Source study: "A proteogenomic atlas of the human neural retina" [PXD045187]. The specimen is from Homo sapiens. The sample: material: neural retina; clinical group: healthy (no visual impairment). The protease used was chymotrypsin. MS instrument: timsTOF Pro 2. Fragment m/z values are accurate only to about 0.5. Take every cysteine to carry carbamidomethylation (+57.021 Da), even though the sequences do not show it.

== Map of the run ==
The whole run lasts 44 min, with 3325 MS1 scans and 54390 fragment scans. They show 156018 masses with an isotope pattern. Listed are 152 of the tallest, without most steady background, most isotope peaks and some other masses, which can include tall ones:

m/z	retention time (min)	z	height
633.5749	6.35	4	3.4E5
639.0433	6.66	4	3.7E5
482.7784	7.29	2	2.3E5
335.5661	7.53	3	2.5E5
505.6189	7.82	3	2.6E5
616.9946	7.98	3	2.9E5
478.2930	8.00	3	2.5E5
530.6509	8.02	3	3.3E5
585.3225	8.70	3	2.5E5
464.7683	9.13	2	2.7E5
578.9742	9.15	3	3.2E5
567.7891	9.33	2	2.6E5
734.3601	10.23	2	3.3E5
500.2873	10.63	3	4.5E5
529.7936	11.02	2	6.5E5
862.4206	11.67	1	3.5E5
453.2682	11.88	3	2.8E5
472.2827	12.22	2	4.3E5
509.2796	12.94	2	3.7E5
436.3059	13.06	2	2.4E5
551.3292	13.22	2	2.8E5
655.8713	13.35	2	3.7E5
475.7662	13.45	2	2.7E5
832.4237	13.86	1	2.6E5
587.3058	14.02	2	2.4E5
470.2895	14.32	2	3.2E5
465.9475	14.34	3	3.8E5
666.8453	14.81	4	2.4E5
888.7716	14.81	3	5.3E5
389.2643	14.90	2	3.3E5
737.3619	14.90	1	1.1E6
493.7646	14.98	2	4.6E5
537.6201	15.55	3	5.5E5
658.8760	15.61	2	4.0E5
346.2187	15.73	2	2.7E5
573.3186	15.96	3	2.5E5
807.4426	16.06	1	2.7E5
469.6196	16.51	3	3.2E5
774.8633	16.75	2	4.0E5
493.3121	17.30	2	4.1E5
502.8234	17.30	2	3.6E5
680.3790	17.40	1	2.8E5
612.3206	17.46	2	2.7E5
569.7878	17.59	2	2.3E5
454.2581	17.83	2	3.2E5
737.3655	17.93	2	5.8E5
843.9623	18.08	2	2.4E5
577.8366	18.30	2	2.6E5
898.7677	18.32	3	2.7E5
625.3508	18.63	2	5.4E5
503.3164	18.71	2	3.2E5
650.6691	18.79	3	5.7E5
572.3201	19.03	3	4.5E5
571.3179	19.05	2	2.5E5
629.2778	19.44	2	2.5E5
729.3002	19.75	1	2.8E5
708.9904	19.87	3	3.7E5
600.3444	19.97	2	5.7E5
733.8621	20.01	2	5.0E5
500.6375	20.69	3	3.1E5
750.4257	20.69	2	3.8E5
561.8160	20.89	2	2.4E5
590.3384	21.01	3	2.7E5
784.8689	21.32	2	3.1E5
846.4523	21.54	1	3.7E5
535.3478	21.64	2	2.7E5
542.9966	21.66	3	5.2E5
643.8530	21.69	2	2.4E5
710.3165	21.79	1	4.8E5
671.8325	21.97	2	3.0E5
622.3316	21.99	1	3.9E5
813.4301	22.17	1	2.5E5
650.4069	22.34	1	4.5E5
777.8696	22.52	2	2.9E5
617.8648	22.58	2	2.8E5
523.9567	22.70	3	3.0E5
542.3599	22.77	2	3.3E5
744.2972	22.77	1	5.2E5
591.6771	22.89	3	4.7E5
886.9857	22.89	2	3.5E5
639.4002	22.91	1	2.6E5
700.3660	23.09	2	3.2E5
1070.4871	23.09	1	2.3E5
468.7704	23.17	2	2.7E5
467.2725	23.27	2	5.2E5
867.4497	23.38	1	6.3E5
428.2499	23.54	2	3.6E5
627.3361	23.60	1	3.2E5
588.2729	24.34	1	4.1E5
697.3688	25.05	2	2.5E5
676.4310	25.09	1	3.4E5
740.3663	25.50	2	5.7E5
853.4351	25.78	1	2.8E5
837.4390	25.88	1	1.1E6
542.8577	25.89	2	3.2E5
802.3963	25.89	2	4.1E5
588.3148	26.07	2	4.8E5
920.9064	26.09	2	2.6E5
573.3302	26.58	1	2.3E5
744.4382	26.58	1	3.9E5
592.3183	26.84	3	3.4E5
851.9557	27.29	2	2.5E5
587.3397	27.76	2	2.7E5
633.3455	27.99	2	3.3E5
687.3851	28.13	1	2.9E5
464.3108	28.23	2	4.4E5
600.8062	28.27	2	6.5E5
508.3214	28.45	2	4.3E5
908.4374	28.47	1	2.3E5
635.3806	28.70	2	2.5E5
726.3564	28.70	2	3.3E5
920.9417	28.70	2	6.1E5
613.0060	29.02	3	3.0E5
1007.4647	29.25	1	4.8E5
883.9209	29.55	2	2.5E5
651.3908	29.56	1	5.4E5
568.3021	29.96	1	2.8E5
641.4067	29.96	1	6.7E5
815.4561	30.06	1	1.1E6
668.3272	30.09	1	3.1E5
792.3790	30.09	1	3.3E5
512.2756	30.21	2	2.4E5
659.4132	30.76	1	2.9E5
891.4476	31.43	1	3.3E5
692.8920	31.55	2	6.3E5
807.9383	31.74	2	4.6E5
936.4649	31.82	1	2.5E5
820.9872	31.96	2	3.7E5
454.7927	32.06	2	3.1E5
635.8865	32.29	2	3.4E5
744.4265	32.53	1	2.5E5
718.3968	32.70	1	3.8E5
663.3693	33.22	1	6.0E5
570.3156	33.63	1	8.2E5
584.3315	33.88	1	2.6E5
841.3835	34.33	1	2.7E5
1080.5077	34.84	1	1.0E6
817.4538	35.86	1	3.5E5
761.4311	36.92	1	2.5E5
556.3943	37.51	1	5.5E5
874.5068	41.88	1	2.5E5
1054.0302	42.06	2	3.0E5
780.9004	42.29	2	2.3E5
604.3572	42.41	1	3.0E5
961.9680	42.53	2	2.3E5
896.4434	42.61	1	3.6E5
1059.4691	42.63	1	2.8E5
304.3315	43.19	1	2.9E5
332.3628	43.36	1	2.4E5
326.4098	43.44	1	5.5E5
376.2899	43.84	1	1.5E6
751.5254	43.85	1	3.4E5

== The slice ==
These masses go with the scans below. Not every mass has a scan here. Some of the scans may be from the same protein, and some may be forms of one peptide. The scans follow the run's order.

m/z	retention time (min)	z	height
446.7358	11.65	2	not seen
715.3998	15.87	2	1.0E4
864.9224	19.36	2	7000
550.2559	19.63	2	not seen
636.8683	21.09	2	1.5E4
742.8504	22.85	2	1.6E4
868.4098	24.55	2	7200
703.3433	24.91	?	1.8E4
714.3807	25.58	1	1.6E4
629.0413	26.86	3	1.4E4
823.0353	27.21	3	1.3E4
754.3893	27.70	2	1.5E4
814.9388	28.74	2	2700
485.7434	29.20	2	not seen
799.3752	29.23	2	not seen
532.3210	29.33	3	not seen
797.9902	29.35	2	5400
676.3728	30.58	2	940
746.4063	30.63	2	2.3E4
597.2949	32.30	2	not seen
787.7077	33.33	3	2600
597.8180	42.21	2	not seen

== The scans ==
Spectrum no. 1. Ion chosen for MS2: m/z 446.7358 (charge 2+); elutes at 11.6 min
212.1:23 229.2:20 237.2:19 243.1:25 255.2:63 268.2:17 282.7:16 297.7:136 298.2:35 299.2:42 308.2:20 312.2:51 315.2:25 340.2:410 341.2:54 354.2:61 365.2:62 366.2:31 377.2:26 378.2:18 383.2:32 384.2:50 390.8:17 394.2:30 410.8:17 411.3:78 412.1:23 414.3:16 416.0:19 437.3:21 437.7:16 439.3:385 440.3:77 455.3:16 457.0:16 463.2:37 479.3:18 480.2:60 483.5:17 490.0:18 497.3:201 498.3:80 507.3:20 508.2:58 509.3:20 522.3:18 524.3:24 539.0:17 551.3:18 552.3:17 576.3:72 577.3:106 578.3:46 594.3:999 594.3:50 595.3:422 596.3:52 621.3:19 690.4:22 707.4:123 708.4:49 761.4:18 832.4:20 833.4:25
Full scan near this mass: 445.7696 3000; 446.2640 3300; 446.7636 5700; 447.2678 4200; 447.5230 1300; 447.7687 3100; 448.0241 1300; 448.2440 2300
Fragment matches:
- y2 +VH, 255.2
- y3 +Q, 383.2
- y4 +N, 497.3
- y5 +P, 594.3
- y5(2+), 297.7
- y6 +L, 707.4
- y6(2+), 354.2
- y7(2+) +N, 411.3
- b3 +ANL, 299.2
- y3-H2O, 365.2
- y4-NH3, 480.2
- y5-H2O, 576.3
- y5-NH3, 577.3
- y6-NH3, 690.4
- y4 iso1, 498.3
- y5-NH3 iso1, 578.3
- y6 iso1, 708.4
Matches: {"ANLPNQVH": "99%"}

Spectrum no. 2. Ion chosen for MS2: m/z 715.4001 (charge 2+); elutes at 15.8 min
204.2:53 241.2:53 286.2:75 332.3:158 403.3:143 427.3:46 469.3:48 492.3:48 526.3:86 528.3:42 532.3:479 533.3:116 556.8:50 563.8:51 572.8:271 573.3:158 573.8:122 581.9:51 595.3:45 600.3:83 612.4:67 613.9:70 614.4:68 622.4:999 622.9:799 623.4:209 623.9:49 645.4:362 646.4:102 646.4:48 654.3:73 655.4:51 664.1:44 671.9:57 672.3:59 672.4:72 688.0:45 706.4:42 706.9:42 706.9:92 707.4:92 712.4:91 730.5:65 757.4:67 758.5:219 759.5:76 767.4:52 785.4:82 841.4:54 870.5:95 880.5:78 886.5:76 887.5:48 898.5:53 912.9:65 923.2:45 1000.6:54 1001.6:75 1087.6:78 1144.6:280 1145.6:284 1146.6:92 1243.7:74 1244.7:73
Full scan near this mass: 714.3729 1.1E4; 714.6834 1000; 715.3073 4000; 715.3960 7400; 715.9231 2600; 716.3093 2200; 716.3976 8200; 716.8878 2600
Fragment matches:
- y2 +GK, 204.2
- y3 +K, 332.3
- y4 +A, 403.3
- y5 +E, 532.3
- y6 +I, 645.4
- y7 +L, 758.5
- y8 +Q, 886.5
- y9 +N, 1000.6
- y10 +S, 1087.6
- y11 +G, 1144.6
- y11(2+), 572.8
- y12 +V, 1243.7
- y12(2+), 622.4
- y13(2+) +V, 671.9
- b3 +SVV, 286.2
- b7, 672.4
- b8 +L, 785.4
- b9 +I, 898.5
- b6-H2O, 526.3
- b7-H2O, 654.3
- b8-H2O, 767.4
- b9-H2O, 880.5
- a8, 757.4
- a9, 870.5
- prec-H2O(2+), 706.4
- y5 iso1, 533.3
- y6 iso1, 646.4
- y7 iso1, 759.5
- y8 iso1, 887.5
- y12 iso1, 1244.7
Matches: {"SVVGSNQLIEAKGK": "99%"}

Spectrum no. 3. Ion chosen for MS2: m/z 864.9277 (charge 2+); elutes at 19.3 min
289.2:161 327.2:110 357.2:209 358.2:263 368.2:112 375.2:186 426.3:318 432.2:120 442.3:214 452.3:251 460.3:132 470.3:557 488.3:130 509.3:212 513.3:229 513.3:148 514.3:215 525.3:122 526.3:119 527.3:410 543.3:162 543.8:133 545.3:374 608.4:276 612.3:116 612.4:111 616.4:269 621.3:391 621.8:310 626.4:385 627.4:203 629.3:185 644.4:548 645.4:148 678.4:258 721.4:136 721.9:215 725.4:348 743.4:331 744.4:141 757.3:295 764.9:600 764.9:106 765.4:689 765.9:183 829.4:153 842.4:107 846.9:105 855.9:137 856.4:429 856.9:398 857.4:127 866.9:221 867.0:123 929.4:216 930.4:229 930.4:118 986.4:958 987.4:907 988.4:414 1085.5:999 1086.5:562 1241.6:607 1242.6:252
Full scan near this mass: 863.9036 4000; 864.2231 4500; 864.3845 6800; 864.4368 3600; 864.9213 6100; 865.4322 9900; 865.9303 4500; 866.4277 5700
Fragment matches:
- y4, 513.3
- y6 +ED, 757.3
- y8 +TA, 929.4
- y9 +G, 986.4
- y10 +V, 1085.5
- y10(2+), 543.3
- y12 +GV, 1241.6
- y12(2+), 621.3
- y14(2+) +SI, 721.4
- y15(2+) +S, 764.9
- b4, 375.2
- b5 +I, 488.3
- b6 +G, 545.3
- b7 +V, 644.4
- b8 +V, 743.4
- b4-H2O, 357.2
- b5-H2O, 470.3
- b6-H2O, 527.3
- b7-H2O, 626.4
- b8-H2O, 725.4
- a5, 460.3
- a7, 616.4
- prec-H2O(2+), 856.4
- b7-H2O iso1, 627.4
- b7 iso1, 645.4
- b8 iso1, 744.4
- y10 iso1, 1086.5
- y12 iso1, 1242.6
Matches: {"SISSIGVVGTAEDNRSH": "99%"}

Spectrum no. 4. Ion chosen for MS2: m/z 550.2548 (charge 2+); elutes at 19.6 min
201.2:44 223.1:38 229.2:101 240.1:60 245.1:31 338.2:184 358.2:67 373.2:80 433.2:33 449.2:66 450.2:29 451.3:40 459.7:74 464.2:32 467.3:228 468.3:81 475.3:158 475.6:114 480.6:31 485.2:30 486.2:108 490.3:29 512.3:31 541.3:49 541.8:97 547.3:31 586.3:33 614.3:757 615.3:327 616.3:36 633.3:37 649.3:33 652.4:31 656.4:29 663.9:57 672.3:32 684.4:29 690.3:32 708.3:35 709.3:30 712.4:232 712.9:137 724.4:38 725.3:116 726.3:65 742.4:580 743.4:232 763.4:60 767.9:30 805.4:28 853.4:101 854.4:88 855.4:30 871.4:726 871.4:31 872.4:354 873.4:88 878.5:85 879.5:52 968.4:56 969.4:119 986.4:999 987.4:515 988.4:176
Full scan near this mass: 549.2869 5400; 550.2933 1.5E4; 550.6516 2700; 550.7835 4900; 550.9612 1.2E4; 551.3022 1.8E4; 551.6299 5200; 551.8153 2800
Fragment matches:
- y2 +RY, 338.2
- y3 +E, 467.3
- y4 +F, 614.3
- y5 +Q, 742.4
- y6 +E, 871.4
- y7 +D, 986.4
- b2 +ID, 229.2
- b3 +E, 358.2
- b4 +Q, 486.2
- b5 +F, 633.3
- y3-H2O, 449.2
- y5-H2O, 724.4
- y5-NH3, 725.3
- y6-H2O, 853.4
- y7-H2O, 968.4
- y7-NH3, 969.4
- a2, 201.2
- prec-H2O(2+), 541.3
- y4 iso1, 615.3
- y5-NH3 iso1, 726.3
- y5 iso1, 743.4
- y7 iso1, 987.4
Matches: {"IDEQFERY": "99%"}

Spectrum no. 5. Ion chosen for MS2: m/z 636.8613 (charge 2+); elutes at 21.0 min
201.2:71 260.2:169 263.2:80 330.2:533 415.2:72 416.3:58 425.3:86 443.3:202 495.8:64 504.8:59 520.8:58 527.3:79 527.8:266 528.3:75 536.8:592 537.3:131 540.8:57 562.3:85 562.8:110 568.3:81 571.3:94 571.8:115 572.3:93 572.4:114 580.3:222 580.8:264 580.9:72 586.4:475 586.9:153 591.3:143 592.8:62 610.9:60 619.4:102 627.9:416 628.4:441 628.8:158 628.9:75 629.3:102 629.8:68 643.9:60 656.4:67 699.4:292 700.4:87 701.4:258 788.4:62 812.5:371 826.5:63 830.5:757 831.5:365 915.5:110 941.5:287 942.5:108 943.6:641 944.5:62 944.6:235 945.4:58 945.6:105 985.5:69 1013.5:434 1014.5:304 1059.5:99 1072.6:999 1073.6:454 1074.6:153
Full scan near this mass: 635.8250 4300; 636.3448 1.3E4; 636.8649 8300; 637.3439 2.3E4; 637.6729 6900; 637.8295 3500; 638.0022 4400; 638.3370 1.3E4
Fragment matches:
- y2 +KL, 260.2
- y5 +RGV, 572.4
- y6 +E, 701.4
- y7 +E, 830.5
- y8 +I, 943.6
- y9 +E, 1072.6
- y9(2+), 536.8
- y10(2+) +V, 586.4
- b2 +TV, 201.2
- b3 +E, 330.2
- b4 +I, 443.3
- b9, 1013.5
- b10(2+) +K, 571.3
- y9-H2O(2+), 527.8
- b4-H2O, 425.3
- a4, 415.2
- a9, 985.5
- prec-H2O(2+), 627.9
- y7 iso1, 831.5
- y8 iso1, 944.5
- b9 iso1, 1014.5
- y9 iso1, 1073.6
Matches: {"TVEIEERGVKL": "99%"}

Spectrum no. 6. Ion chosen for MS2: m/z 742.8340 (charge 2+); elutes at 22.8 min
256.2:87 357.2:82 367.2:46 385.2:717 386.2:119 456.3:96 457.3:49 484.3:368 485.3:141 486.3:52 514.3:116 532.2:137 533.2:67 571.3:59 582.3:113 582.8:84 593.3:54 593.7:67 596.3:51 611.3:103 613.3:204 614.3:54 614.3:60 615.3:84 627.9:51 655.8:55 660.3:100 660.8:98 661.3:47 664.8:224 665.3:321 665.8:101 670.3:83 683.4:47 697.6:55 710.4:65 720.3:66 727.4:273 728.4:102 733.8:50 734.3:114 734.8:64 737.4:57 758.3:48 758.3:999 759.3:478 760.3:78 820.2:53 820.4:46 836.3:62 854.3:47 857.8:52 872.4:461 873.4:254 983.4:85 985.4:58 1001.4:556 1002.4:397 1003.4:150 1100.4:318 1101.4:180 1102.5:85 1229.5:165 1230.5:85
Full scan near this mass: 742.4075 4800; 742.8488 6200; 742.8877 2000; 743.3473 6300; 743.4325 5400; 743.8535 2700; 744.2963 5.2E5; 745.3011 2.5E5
Fragment matches:
- y4, 532.2
- y5 +E, 661.3
- y6 +P, 758.3
- y7 +N, 872.4
- y8 +E, 1001.4
- y9 +V, 1100.4
- y10 +E, 1229.5
- y10(2+), 615.3
- y11(2+) +V, 664.8
- b3 +GVV, 256.2
- b4 +E, 385.2
- b5 +V, 484.3
- b6 +E, 613.3
- b7 +N, 727.4
- b12(2+), 660.3
- y4-H2O, 514.3
- y7-H2O, 854.3
- y8-H2O, 983.4
- y11-H2O(2+), 655.8
- b4-H2O, 367.2
- b6-NH3, 596.3
- b7-NH3, 710.4
- a4, 357.2
- a5, 456.3
- prec-H2O(2+), 733.8
- b4 iso1, 386.2
- b5 iso1, 485.3
- b6 iso1, 614.3
- b7 iso1, 728.4
- y6 iso1, 759.3
- y7 iso1, 873.4
- y8 iso1, 1002.4
- y9 iso1, 1101.4
- y10 iso1, 1230.5
Matches: {"GVVEVENPEHNDF": "99%"}

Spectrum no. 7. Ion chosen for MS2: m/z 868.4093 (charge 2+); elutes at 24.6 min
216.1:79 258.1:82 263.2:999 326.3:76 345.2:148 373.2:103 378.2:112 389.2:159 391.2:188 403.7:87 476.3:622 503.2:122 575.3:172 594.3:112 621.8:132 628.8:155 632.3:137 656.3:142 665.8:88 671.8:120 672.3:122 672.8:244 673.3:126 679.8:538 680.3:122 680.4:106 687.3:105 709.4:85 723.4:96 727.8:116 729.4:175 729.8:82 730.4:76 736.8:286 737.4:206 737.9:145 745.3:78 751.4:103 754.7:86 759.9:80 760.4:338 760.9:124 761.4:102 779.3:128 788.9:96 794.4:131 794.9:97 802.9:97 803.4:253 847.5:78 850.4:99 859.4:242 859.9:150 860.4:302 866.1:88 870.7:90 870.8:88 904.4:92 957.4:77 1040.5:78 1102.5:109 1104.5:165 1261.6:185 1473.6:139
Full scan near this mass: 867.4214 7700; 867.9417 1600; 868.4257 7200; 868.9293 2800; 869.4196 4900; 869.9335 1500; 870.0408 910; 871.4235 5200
Fragment matches:
- y3 +QEL, 389.2
- y4 +S, 476.3
- y5 +V, 575.3
- y6 +G, 632.3
- y7 +E, 761.4
- y12, 1261.6
- y13(2+) +P, 679.8
- b3 +EFT, 378.2
- b7, 803.4
- b8 +T, 904.4
- b10 +AE, 1104.5
- b15(2+), 802.9
- b9-H2O, 957.4
- prec-H2O(2+), 859.4
Matches: {"EFTPGRDTAEGVSQEL": "99%"}

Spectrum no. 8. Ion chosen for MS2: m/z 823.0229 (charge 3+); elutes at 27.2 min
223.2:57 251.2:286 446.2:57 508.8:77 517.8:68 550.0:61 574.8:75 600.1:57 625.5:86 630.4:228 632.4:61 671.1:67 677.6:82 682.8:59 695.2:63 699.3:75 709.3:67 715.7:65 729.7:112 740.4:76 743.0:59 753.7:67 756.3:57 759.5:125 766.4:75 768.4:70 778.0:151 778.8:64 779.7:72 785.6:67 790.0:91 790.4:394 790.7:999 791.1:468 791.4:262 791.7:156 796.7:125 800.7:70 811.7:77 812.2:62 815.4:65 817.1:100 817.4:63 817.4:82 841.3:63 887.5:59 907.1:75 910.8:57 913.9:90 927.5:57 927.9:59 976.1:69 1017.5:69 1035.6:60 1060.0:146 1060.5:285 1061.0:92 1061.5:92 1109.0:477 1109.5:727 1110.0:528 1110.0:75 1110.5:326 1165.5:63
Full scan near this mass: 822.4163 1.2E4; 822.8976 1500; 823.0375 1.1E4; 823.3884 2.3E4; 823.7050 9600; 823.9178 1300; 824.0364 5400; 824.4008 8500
Fragment matches:
- y5, 630.4
- y6 +E, 759.5
- y7 +K, 887.5
- y8(2+) +F, 517.8
- y17(2+), 1060.5
- y18(2+) +P, 1109.5
- y19(2+) +L, 1165.5
- b2 +HL, 251.2
- y18-H3PO4(2+), 1060.0
- a2, 223.2
- prec-H3PO4(3+), 790.7
- prec-H2O(3+), 817.1
Matches: {"HLPDAES[+79.9663]DEDEDFKEQTRLL": "55%", "something unlisted": "45%"}

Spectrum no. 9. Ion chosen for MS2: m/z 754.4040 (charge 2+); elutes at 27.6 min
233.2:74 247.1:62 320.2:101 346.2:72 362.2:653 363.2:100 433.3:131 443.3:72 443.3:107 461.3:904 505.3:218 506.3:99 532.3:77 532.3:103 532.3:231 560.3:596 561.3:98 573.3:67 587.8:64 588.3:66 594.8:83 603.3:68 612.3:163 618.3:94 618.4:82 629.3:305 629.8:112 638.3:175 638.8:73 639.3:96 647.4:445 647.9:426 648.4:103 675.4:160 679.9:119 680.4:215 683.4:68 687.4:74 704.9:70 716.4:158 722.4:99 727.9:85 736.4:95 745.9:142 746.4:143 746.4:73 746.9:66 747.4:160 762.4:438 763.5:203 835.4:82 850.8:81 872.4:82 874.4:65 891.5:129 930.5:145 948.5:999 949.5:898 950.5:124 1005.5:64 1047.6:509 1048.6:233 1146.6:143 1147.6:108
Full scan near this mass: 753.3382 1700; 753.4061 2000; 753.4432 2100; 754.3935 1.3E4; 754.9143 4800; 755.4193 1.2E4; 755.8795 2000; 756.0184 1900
Fragment matches:
- y2 +TL, 233.2
- y3 +S, 320.2
- y5 +GK, 505.3
- y6 +L, 618.3
- y7 +G, 675.4
- y8 +S, 762.4
- y9 +E, 891.5
- y10 +G, 948.5
- y11 +V, 1047.6
- y12 +V, 1146.6
- y13(2+) +M[+15.9949], 647.4
- b3 +TLM[+15.9949], 362.2
- b4 +V, 461.3
- b5 +V, 560.3
- b7 +GE, 746.4
- b12(2+), 594.8
- y9-NH3, 874.4
- y10-H2O, 930.5
- b4-H2O, 443.3
- b9-H2O, 872.4
- a4, 433.3
- a5, 532.3
- b13(2+) or y13-H2O(2+), 638.3
- b3 iso1, 363.2
- y5 iso1, 506.3
- b5 iso1, 561.3
- y8 iso1, 763.5
- y11 iso1, 1048.6
- y12 iso1, 1147.6
Matches: {"TLM[+15.9949]VVGESGLGKSTL": "99%"}

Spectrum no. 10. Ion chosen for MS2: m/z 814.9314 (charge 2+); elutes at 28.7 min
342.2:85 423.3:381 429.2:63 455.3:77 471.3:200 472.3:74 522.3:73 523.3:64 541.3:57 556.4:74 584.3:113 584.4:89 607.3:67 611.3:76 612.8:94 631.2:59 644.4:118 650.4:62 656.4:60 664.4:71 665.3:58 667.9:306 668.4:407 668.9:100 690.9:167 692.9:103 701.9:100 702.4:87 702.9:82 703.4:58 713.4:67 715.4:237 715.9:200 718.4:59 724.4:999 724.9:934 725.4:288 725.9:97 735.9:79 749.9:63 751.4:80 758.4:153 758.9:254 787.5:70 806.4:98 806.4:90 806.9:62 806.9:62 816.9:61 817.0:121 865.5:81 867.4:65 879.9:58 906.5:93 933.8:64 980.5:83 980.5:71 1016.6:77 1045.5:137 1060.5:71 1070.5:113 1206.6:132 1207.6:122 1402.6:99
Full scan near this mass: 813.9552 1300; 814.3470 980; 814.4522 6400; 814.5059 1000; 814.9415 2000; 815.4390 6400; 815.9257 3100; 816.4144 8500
Fragment matches:
- y3 +KIY, 423.3
- y5 +NI, 650.4
- y6 +H, 787.5
- y8 +EE, 1045.5
- y10(2+) +EI, 644.4
- y11 +D, 1402.6
- y11(2+), 701.9
- y12(2+) +L, 758.4
- b3 +ILD, 342.2
- b4 +E, 471.3
- b5 +I, 584.3
- b6 +E, 713.4
- b10, 1206.6
- b11(2+) +K, 667.9
- b12(2+) +I, 724.4
- y11-H2O(2+), 692.9
- a5, 556.4
- b4 iso1, 472.3
- b10 iso1, 1207.6
Matches: {"ILDEIEEHNIKIY": "99%"}

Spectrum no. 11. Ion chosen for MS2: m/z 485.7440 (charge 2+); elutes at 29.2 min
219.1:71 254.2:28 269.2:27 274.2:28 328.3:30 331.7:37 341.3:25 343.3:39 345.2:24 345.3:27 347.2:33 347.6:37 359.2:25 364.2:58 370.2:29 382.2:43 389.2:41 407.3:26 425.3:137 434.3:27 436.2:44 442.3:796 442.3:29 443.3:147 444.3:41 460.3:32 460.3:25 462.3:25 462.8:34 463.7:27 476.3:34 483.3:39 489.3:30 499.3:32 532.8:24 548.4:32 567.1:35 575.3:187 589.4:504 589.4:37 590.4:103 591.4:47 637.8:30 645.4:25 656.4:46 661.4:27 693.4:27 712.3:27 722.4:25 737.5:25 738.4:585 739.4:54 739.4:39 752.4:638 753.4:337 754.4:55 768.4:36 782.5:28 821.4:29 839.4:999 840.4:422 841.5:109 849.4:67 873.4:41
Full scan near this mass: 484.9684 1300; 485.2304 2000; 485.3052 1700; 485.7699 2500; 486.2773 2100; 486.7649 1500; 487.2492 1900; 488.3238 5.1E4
Fragment matches:
- y3 +RGL, 345.3
- y4 +P, 442.3
- y5 +F, 589.4
- y6 +Y, 752.4
- y7 +S, 839.4
- b2 +MS, 219.1
- b3 +Y, 382.2
- b6 +FPR, 782.5
- y3-NH3, 328.3
- y4-NH3, 425.3
- b3-H2O, 364.2
- y6 iso1, 753.4
- y7 iso1, 840.4
Matches: {"MSYFPRGL": "99%"}

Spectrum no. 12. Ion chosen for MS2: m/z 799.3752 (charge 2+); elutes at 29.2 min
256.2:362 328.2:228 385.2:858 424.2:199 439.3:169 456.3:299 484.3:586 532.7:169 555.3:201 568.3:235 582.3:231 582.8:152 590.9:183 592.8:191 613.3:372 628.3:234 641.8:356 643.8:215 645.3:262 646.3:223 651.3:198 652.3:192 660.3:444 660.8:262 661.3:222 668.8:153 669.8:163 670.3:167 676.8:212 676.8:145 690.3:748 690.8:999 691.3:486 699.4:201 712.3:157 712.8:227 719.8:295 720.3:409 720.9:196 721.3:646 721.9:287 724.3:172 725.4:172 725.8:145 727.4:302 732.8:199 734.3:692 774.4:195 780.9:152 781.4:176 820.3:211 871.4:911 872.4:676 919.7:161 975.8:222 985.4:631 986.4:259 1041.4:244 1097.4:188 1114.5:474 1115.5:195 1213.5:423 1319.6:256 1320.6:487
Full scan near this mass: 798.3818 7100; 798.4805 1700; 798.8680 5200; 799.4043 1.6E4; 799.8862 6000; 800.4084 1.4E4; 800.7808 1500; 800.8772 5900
Compared with scan 6, the neutral mass is about 113.08 Da heavier. Recurring here: that scan's b3, b4, b5, b6, b7 and b12(2+). Shifted by that mass: that scan's y4 to 645.3 (y5 here), y5 to 774.4 (y6 here), y6 to 871.4 (y7 here), y7 to 985.4 (y8 here), y8 to 1114.5 (y9 here).
Fragment matches:
- y5, 645.3
- y6 +E, 774.4
- y7 +P, 871.4
- y8 +N, 985.4
- y9 +E, 1114.5
- y10 +V, 1213.5
- y12(2+) +VE, 721.3
- b3 +GVV, 256.2
- b4 +E, 385.2
- b5 +V, 484.3
- b6 +E, 613.3
- b7 +N, 727.4
- b12, 1319.6
- b12(2+), 660.3
- y5-NH3, 628.3
- y9-NH3, 1097.4
- a5, 456.3
- a7, 699.4
- y8 iso1, 986.4
- y9 iso1, 1115.5
Matches: {"GVVEVENPEHNDFL": "99%"}

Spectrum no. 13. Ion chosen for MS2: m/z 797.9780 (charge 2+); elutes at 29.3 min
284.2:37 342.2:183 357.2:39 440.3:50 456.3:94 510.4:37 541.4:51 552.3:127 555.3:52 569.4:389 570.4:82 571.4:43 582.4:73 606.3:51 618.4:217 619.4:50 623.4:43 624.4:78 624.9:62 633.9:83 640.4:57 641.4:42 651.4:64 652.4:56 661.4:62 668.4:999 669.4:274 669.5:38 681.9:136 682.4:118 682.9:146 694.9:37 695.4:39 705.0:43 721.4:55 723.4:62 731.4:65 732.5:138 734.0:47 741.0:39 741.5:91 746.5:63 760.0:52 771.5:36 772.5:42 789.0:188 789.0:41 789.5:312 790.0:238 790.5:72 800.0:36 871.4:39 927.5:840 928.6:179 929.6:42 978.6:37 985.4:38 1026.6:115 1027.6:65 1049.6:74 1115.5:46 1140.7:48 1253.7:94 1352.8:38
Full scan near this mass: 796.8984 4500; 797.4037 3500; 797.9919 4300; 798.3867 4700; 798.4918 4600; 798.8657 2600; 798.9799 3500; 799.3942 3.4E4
Fragment matches:
- y6, 618.4
- y7 +I, 731.4
- y9 +PV, 927.5
- y10 +V, 1026.6
- y12 +NI, 1253.7
- y13 +V, 1352.8
- y14(2+) +K, 741.0
- b3 +NKV, 342.2
- b4 +N, 456.3
- b5 +I, 569.4
- b6 +V, 668.4
- b13(2+), 681.9
- b5-NH3, 552.3
- b6-NH3, 651.4
- a5, 541.4
- a6, 640.4
- prec-H2O(2+), 789.0
- b5 iso1, 570.4
- y6 iso1, 619.4
- b6 iso1, 669.4
- y9 iso1, 928.6
- y10 iso1, 1027.6
Matches: {"NKVNIVPVIAKADTL": "99%"}

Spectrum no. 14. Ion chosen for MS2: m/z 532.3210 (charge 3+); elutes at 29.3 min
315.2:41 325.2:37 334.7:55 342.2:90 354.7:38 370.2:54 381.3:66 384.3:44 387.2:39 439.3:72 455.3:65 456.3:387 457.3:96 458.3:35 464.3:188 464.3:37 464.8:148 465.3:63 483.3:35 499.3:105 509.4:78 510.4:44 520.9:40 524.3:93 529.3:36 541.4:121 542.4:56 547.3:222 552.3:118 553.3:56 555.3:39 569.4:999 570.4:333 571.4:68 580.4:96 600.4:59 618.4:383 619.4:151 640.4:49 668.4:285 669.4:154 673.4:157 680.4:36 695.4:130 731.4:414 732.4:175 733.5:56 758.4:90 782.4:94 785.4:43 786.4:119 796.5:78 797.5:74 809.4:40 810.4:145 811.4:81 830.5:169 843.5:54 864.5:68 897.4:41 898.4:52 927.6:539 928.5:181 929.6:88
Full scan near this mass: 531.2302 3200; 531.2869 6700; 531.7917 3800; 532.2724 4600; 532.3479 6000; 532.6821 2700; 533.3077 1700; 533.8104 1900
The same neutral mass as scan 13, at another charge and at about the same time. Shared peaks include scan 13's b3, b4, b5, b6, y6, y7 and y9.
Fragment matches:
- y5, 547.3
- y6 +A, 618.4
- y7 +I, 731.4
- y8 +V, 830.5
- y9 +P, 927.6
- y9(2+), 464.3
- b3 +NKV, 342.2
- b4 +N, 456.3
- b5 +I, 569.4
- b6 +V, 668.4
- b6(2+), 334.7
- b8 +PV, 864.5
- y5-H2O, 529.3
- y6-H2O, 600.4
- b3-NH3, 325.2
- b4-NH3, 439.3
- b5-NH3, 552.3
- a5, 541.4
- b4 iso1, 457.3
- b5-NH3 iso1, 553.3
- y6 iso1, 619.4
- b6 iso1, 669.4
- y9 iso1, 928.5
Matches: {"NKVNIVPVIAKADTL": "99%"}

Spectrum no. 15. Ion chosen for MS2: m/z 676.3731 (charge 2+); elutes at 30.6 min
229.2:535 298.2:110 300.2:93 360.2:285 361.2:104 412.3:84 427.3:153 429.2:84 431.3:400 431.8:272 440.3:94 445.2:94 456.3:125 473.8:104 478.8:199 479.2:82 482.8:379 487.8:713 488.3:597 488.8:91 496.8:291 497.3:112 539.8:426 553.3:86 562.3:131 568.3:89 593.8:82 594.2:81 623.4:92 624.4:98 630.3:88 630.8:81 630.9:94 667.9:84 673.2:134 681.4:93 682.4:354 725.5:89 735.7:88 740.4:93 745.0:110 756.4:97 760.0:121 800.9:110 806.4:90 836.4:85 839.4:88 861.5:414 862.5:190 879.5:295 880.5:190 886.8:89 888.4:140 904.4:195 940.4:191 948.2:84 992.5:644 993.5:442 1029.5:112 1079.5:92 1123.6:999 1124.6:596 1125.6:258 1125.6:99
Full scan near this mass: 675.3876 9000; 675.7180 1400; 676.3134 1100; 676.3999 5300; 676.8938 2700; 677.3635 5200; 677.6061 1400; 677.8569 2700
Fragment matches:
- y2 +PL, 229.2
- y3 +M, 360.2
- b4, 456.3
- b5 +P, 553.3
- b6 +A, 624.4
- b7 +G, 681.4
- b9 +PT, 879.5
- b10 +I, 992.5
- b11 +M, 1123.6
- b9-H2O, 861.5
- b9 iso1, 880.5
- b10 iso1, 993.5
- b11 iso1, 1124.6
Matches: {"RTPTPAGPTIMPL": "99%"}

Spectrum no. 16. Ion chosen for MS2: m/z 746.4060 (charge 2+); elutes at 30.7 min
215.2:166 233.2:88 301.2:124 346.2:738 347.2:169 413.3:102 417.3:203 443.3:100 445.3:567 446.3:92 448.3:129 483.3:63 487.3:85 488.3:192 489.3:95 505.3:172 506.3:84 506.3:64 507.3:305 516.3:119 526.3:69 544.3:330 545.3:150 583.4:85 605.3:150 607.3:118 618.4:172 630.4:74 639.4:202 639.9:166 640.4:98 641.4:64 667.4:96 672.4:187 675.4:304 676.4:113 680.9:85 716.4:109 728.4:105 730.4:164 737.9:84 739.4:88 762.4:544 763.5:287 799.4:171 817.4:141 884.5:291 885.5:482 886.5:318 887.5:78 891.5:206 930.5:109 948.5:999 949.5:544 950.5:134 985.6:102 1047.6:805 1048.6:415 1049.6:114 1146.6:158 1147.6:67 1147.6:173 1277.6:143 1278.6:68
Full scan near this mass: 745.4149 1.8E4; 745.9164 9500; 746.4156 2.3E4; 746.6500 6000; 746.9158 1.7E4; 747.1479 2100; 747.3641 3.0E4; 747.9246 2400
Relative to scan 9, this peptide measures about 16.00 Da lighter. Shared peaks include that scan's y5, y6, y7, y8, y9, y10, y11 and y12. Moved by the same mass, divided by the ion's charge: that scan's b3 to 346.2, b4 to 445.3, b5 to 544.3, b7 to 730.4, y13(2+) to 639.4.
Fragment matches:
- y2 +TL, 233.2
- y4 +KS, 448.3
- y5 +G, 505.3
- y6 +L, 618.4
- y7 +G, 675.4
- y8 +S, 762.4
- y9 +E, 891.5
- y10 +G, 948.5
- y11 +V, 1047.6
- y12 +V, 1146.6
- y13 +M, 1277.6
- y13(2+), 639.4
- b2 +TL, 215.2
- b3 +M, 346.2
- b4 +V, 445.3
- b5 +V, 544.3
- b7 +GE, 730.4
- b8 +S, 817.4
- b14(2+), 680.9
- y5-H2O, 487.3
- y5-NH3, 488.3
- y10-H2O, 930.5
- b5-H2O, 526.3
- b6-H2O, 583.4
- b8-H2O, 799.4
- a4, 417.3
- a5, 516.3
- b5 iso1, 545.3
- y7 iso1, 676.4
- y8 iso1, 763.5
- y10 iso1, 949.5
- y11 iso1, 1048.6
- y12 iso1, 1147.6
- y13 iso1, 1278.6
Matches: {"TLMVVGESGLGKSTL": "99%"}

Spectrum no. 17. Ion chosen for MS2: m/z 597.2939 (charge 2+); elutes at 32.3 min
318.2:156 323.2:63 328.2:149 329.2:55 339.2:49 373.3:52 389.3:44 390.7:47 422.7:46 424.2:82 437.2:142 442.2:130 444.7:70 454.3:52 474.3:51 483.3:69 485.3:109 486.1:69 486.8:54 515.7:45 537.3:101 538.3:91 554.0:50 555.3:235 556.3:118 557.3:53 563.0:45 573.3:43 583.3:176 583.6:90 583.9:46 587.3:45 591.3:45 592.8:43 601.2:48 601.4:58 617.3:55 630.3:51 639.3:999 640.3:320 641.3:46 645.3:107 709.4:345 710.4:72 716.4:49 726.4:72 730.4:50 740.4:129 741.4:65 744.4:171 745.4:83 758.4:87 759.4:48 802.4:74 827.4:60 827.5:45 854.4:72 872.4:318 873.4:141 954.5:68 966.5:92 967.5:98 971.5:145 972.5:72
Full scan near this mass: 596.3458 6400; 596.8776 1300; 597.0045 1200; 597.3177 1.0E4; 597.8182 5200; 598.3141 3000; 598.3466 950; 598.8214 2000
Fragment matches:
- y4, 485.3
- y6 +PG, 639.3
- y7 +T, 740.4
- y9 +PE, 966.5
- b4, 454.3
- b5 +T, 555.3
- b7 +PG, 709.4
- b8 +Y, 872.4
- b9 +V, 971.5
- b4-NH3, 437.2
- b5-H2O, 537.3
- b8-H2O, 854.4
- b9-NH3, 954.5
- y6 iso1, 640.3
- b7 iso1, 710.4
- y7 iso1, 741.4
- b8 iso1, 873.4
- b9 iso1, 972.5
Matches: {"INPETPGYVGF": "99%"}

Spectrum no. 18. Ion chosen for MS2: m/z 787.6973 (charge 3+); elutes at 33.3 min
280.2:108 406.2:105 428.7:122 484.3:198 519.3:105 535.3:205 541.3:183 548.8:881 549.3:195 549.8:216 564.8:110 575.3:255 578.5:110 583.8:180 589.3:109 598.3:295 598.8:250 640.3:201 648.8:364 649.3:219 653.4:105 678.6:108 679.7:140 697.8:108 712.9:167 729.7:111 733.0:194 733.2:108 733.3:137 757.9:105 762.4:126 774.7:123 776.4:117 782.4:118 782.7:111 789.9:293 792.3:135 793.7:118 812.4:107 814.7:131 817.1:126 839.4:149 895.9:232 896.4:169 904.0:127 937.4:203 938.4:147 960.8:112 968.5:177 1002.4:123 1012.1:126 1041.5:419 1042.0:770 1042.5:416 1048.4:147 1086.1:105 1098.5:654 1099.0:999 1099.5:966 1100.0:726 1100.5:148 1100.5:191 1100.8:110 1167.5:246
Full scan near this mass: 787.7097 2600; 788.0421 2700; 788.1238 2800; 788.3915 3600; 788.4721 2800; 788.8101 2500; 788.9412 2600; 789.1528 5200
Fragment matches:
- y2 +NF, 280.2
- y7, 937.4
- y9(2+) +TQ, 583.8
- y11(2+) +EV, 697.8
- b7, 839.4
- b8(2+) +Q, 484.3
- b9(2+) +E, 548.8
- b10(2+) +V, 598.3
- b11(2+) +T, 648.8
- b12(2+) +Q, 712.9
- b17(2+), 1042.0
- b18(2+) +N, 1099.0
- y8-NH3, 1048.4
- y7 iso1, 938.4
Matches: {"ITHMQDLQEVTQDLHYENF": "99%"}

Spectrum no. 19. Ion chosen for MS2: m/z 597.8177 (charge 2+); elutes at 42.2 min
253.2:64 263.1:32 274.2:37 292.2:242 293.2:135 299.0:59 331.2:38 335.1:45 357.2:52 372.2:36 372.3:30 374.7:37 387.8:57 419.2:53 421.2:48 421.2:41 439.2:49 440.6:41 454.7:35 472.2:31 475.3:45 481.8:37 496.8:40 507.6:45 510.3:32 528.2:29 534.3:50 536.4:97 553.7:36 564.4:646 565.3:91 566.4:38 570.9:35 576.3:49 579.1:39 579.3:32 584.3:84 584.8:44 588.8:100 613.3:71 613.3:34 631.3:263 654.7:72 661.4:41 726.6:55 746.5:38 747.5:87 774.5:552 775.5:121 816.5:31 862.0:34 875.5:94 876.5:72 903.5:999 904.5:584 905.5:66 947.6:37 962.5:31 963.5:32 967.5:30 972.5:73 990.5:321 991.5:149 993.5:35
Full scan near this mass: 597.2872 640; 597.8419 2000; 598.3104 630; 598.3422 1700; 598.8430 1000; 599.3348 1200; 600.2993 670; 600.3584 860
Fragment matches:
- y2 +SW, 292.2
- y3 +E, 421.2
- y4 +L, 534.3
- y5 +P, 631.3
- b4, 564.4
- b5 +P, 661.4
- b6 +L, 774.5
- b7 +E, 903.5
- b8 +S, 990.5
- y2-H2O, 274.2
- y5-H2O, 613.3
- b2-NH3, 253.2
- b8-H2O, 972.5
- a4, 536.4
- a6, 746.5
- a7, 875.5
- a8, 962.5
- prec-H2O(2+), 588.8
- b4 iso1, 565.3
- b6 iso1, 775.5
- b7 iso1, 904.5
- b8 iso1, 991.5
Matches: {"IRFFPLESW": "99%"}

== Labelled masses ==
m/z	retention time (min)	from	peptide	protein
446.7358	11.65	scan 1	ANLPNQVH	SEPTIN2
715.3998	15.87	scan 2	SVVGSNQLIEAKGK	SEPTIN2
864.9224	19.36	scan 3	SISSIGVVGTAEDNRSH	DDT (or a close relative)
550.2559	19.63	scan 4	IDEQFERY	SEPTIN2
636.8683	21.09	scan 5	TVEIEERGVKL	SEPTIN2
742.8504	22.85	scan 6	GVVEVENPEHNDF	SEPTIN2
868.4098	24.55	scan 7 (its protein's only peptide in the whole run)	EFTPGRDTAEGVSQEL	OXSR1 (rests on one peptide)
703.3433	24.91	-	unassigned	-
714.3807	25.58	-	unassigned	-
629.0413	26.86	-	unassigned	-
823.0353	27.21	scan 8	HLPDAES[+79.9663]DEDEDFKEQTRLL (uncertain)	SEPTIN2, if the peptide is right
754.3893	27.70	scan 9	TLM[+15.9949]VVGESGLGKSTL	SEPTIN2 (or a close relative)
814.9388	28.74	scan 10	ILDEIEEHNIKIY	SEPTIN2
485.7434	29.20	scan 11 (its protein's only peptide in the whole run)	MSYFPRGL	CAPG (rests on one peptide)
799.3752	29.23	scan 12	GVVEVENPEHNDFL	SEPTIN2
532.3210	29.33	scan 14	NKVNIVPVIAKADTL	SEPTIN2
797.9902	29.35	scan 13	NKVNIVPVIAKADTL	SEPTIN2
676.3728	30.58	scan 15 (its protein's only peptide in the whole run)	RTPTPAGPTIMPL	QKI (rests on one peptide)
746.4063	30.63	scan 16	TLMVVGESGLGKSTL	SEPTIN2 (or a close relative)
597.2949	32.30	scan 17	INPETPGYVGF	SEPTIN2
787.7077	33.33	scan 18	ITHMQDLQEVTQDLHYENF	SEPTIN2
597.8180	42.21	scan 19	IRFFPLESW	DDT

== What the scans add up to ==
- Scans 1, 2, 4, 5, 6, 9, 10, 12, 13, 14, 16, 17 and 18: 11 peptides of Septin-2 (SEPTIN2, Q15019). These scans cover residues 10-28, 39-53, 85-95, 122-129, 173-187, 199-211, 238-251, 261-274 and 281-299 of its 361 residues. 1 of the peptides could also come from a close relative. Scan 8 may belong here too.
- Scans 3 and 19: 2 peptides of D-dopachrome decarboxylase (DDT, P30046). These scans cover residues 61-77 and 98-106 of its 118 residues. 1 of the peptides could also come from a close relative.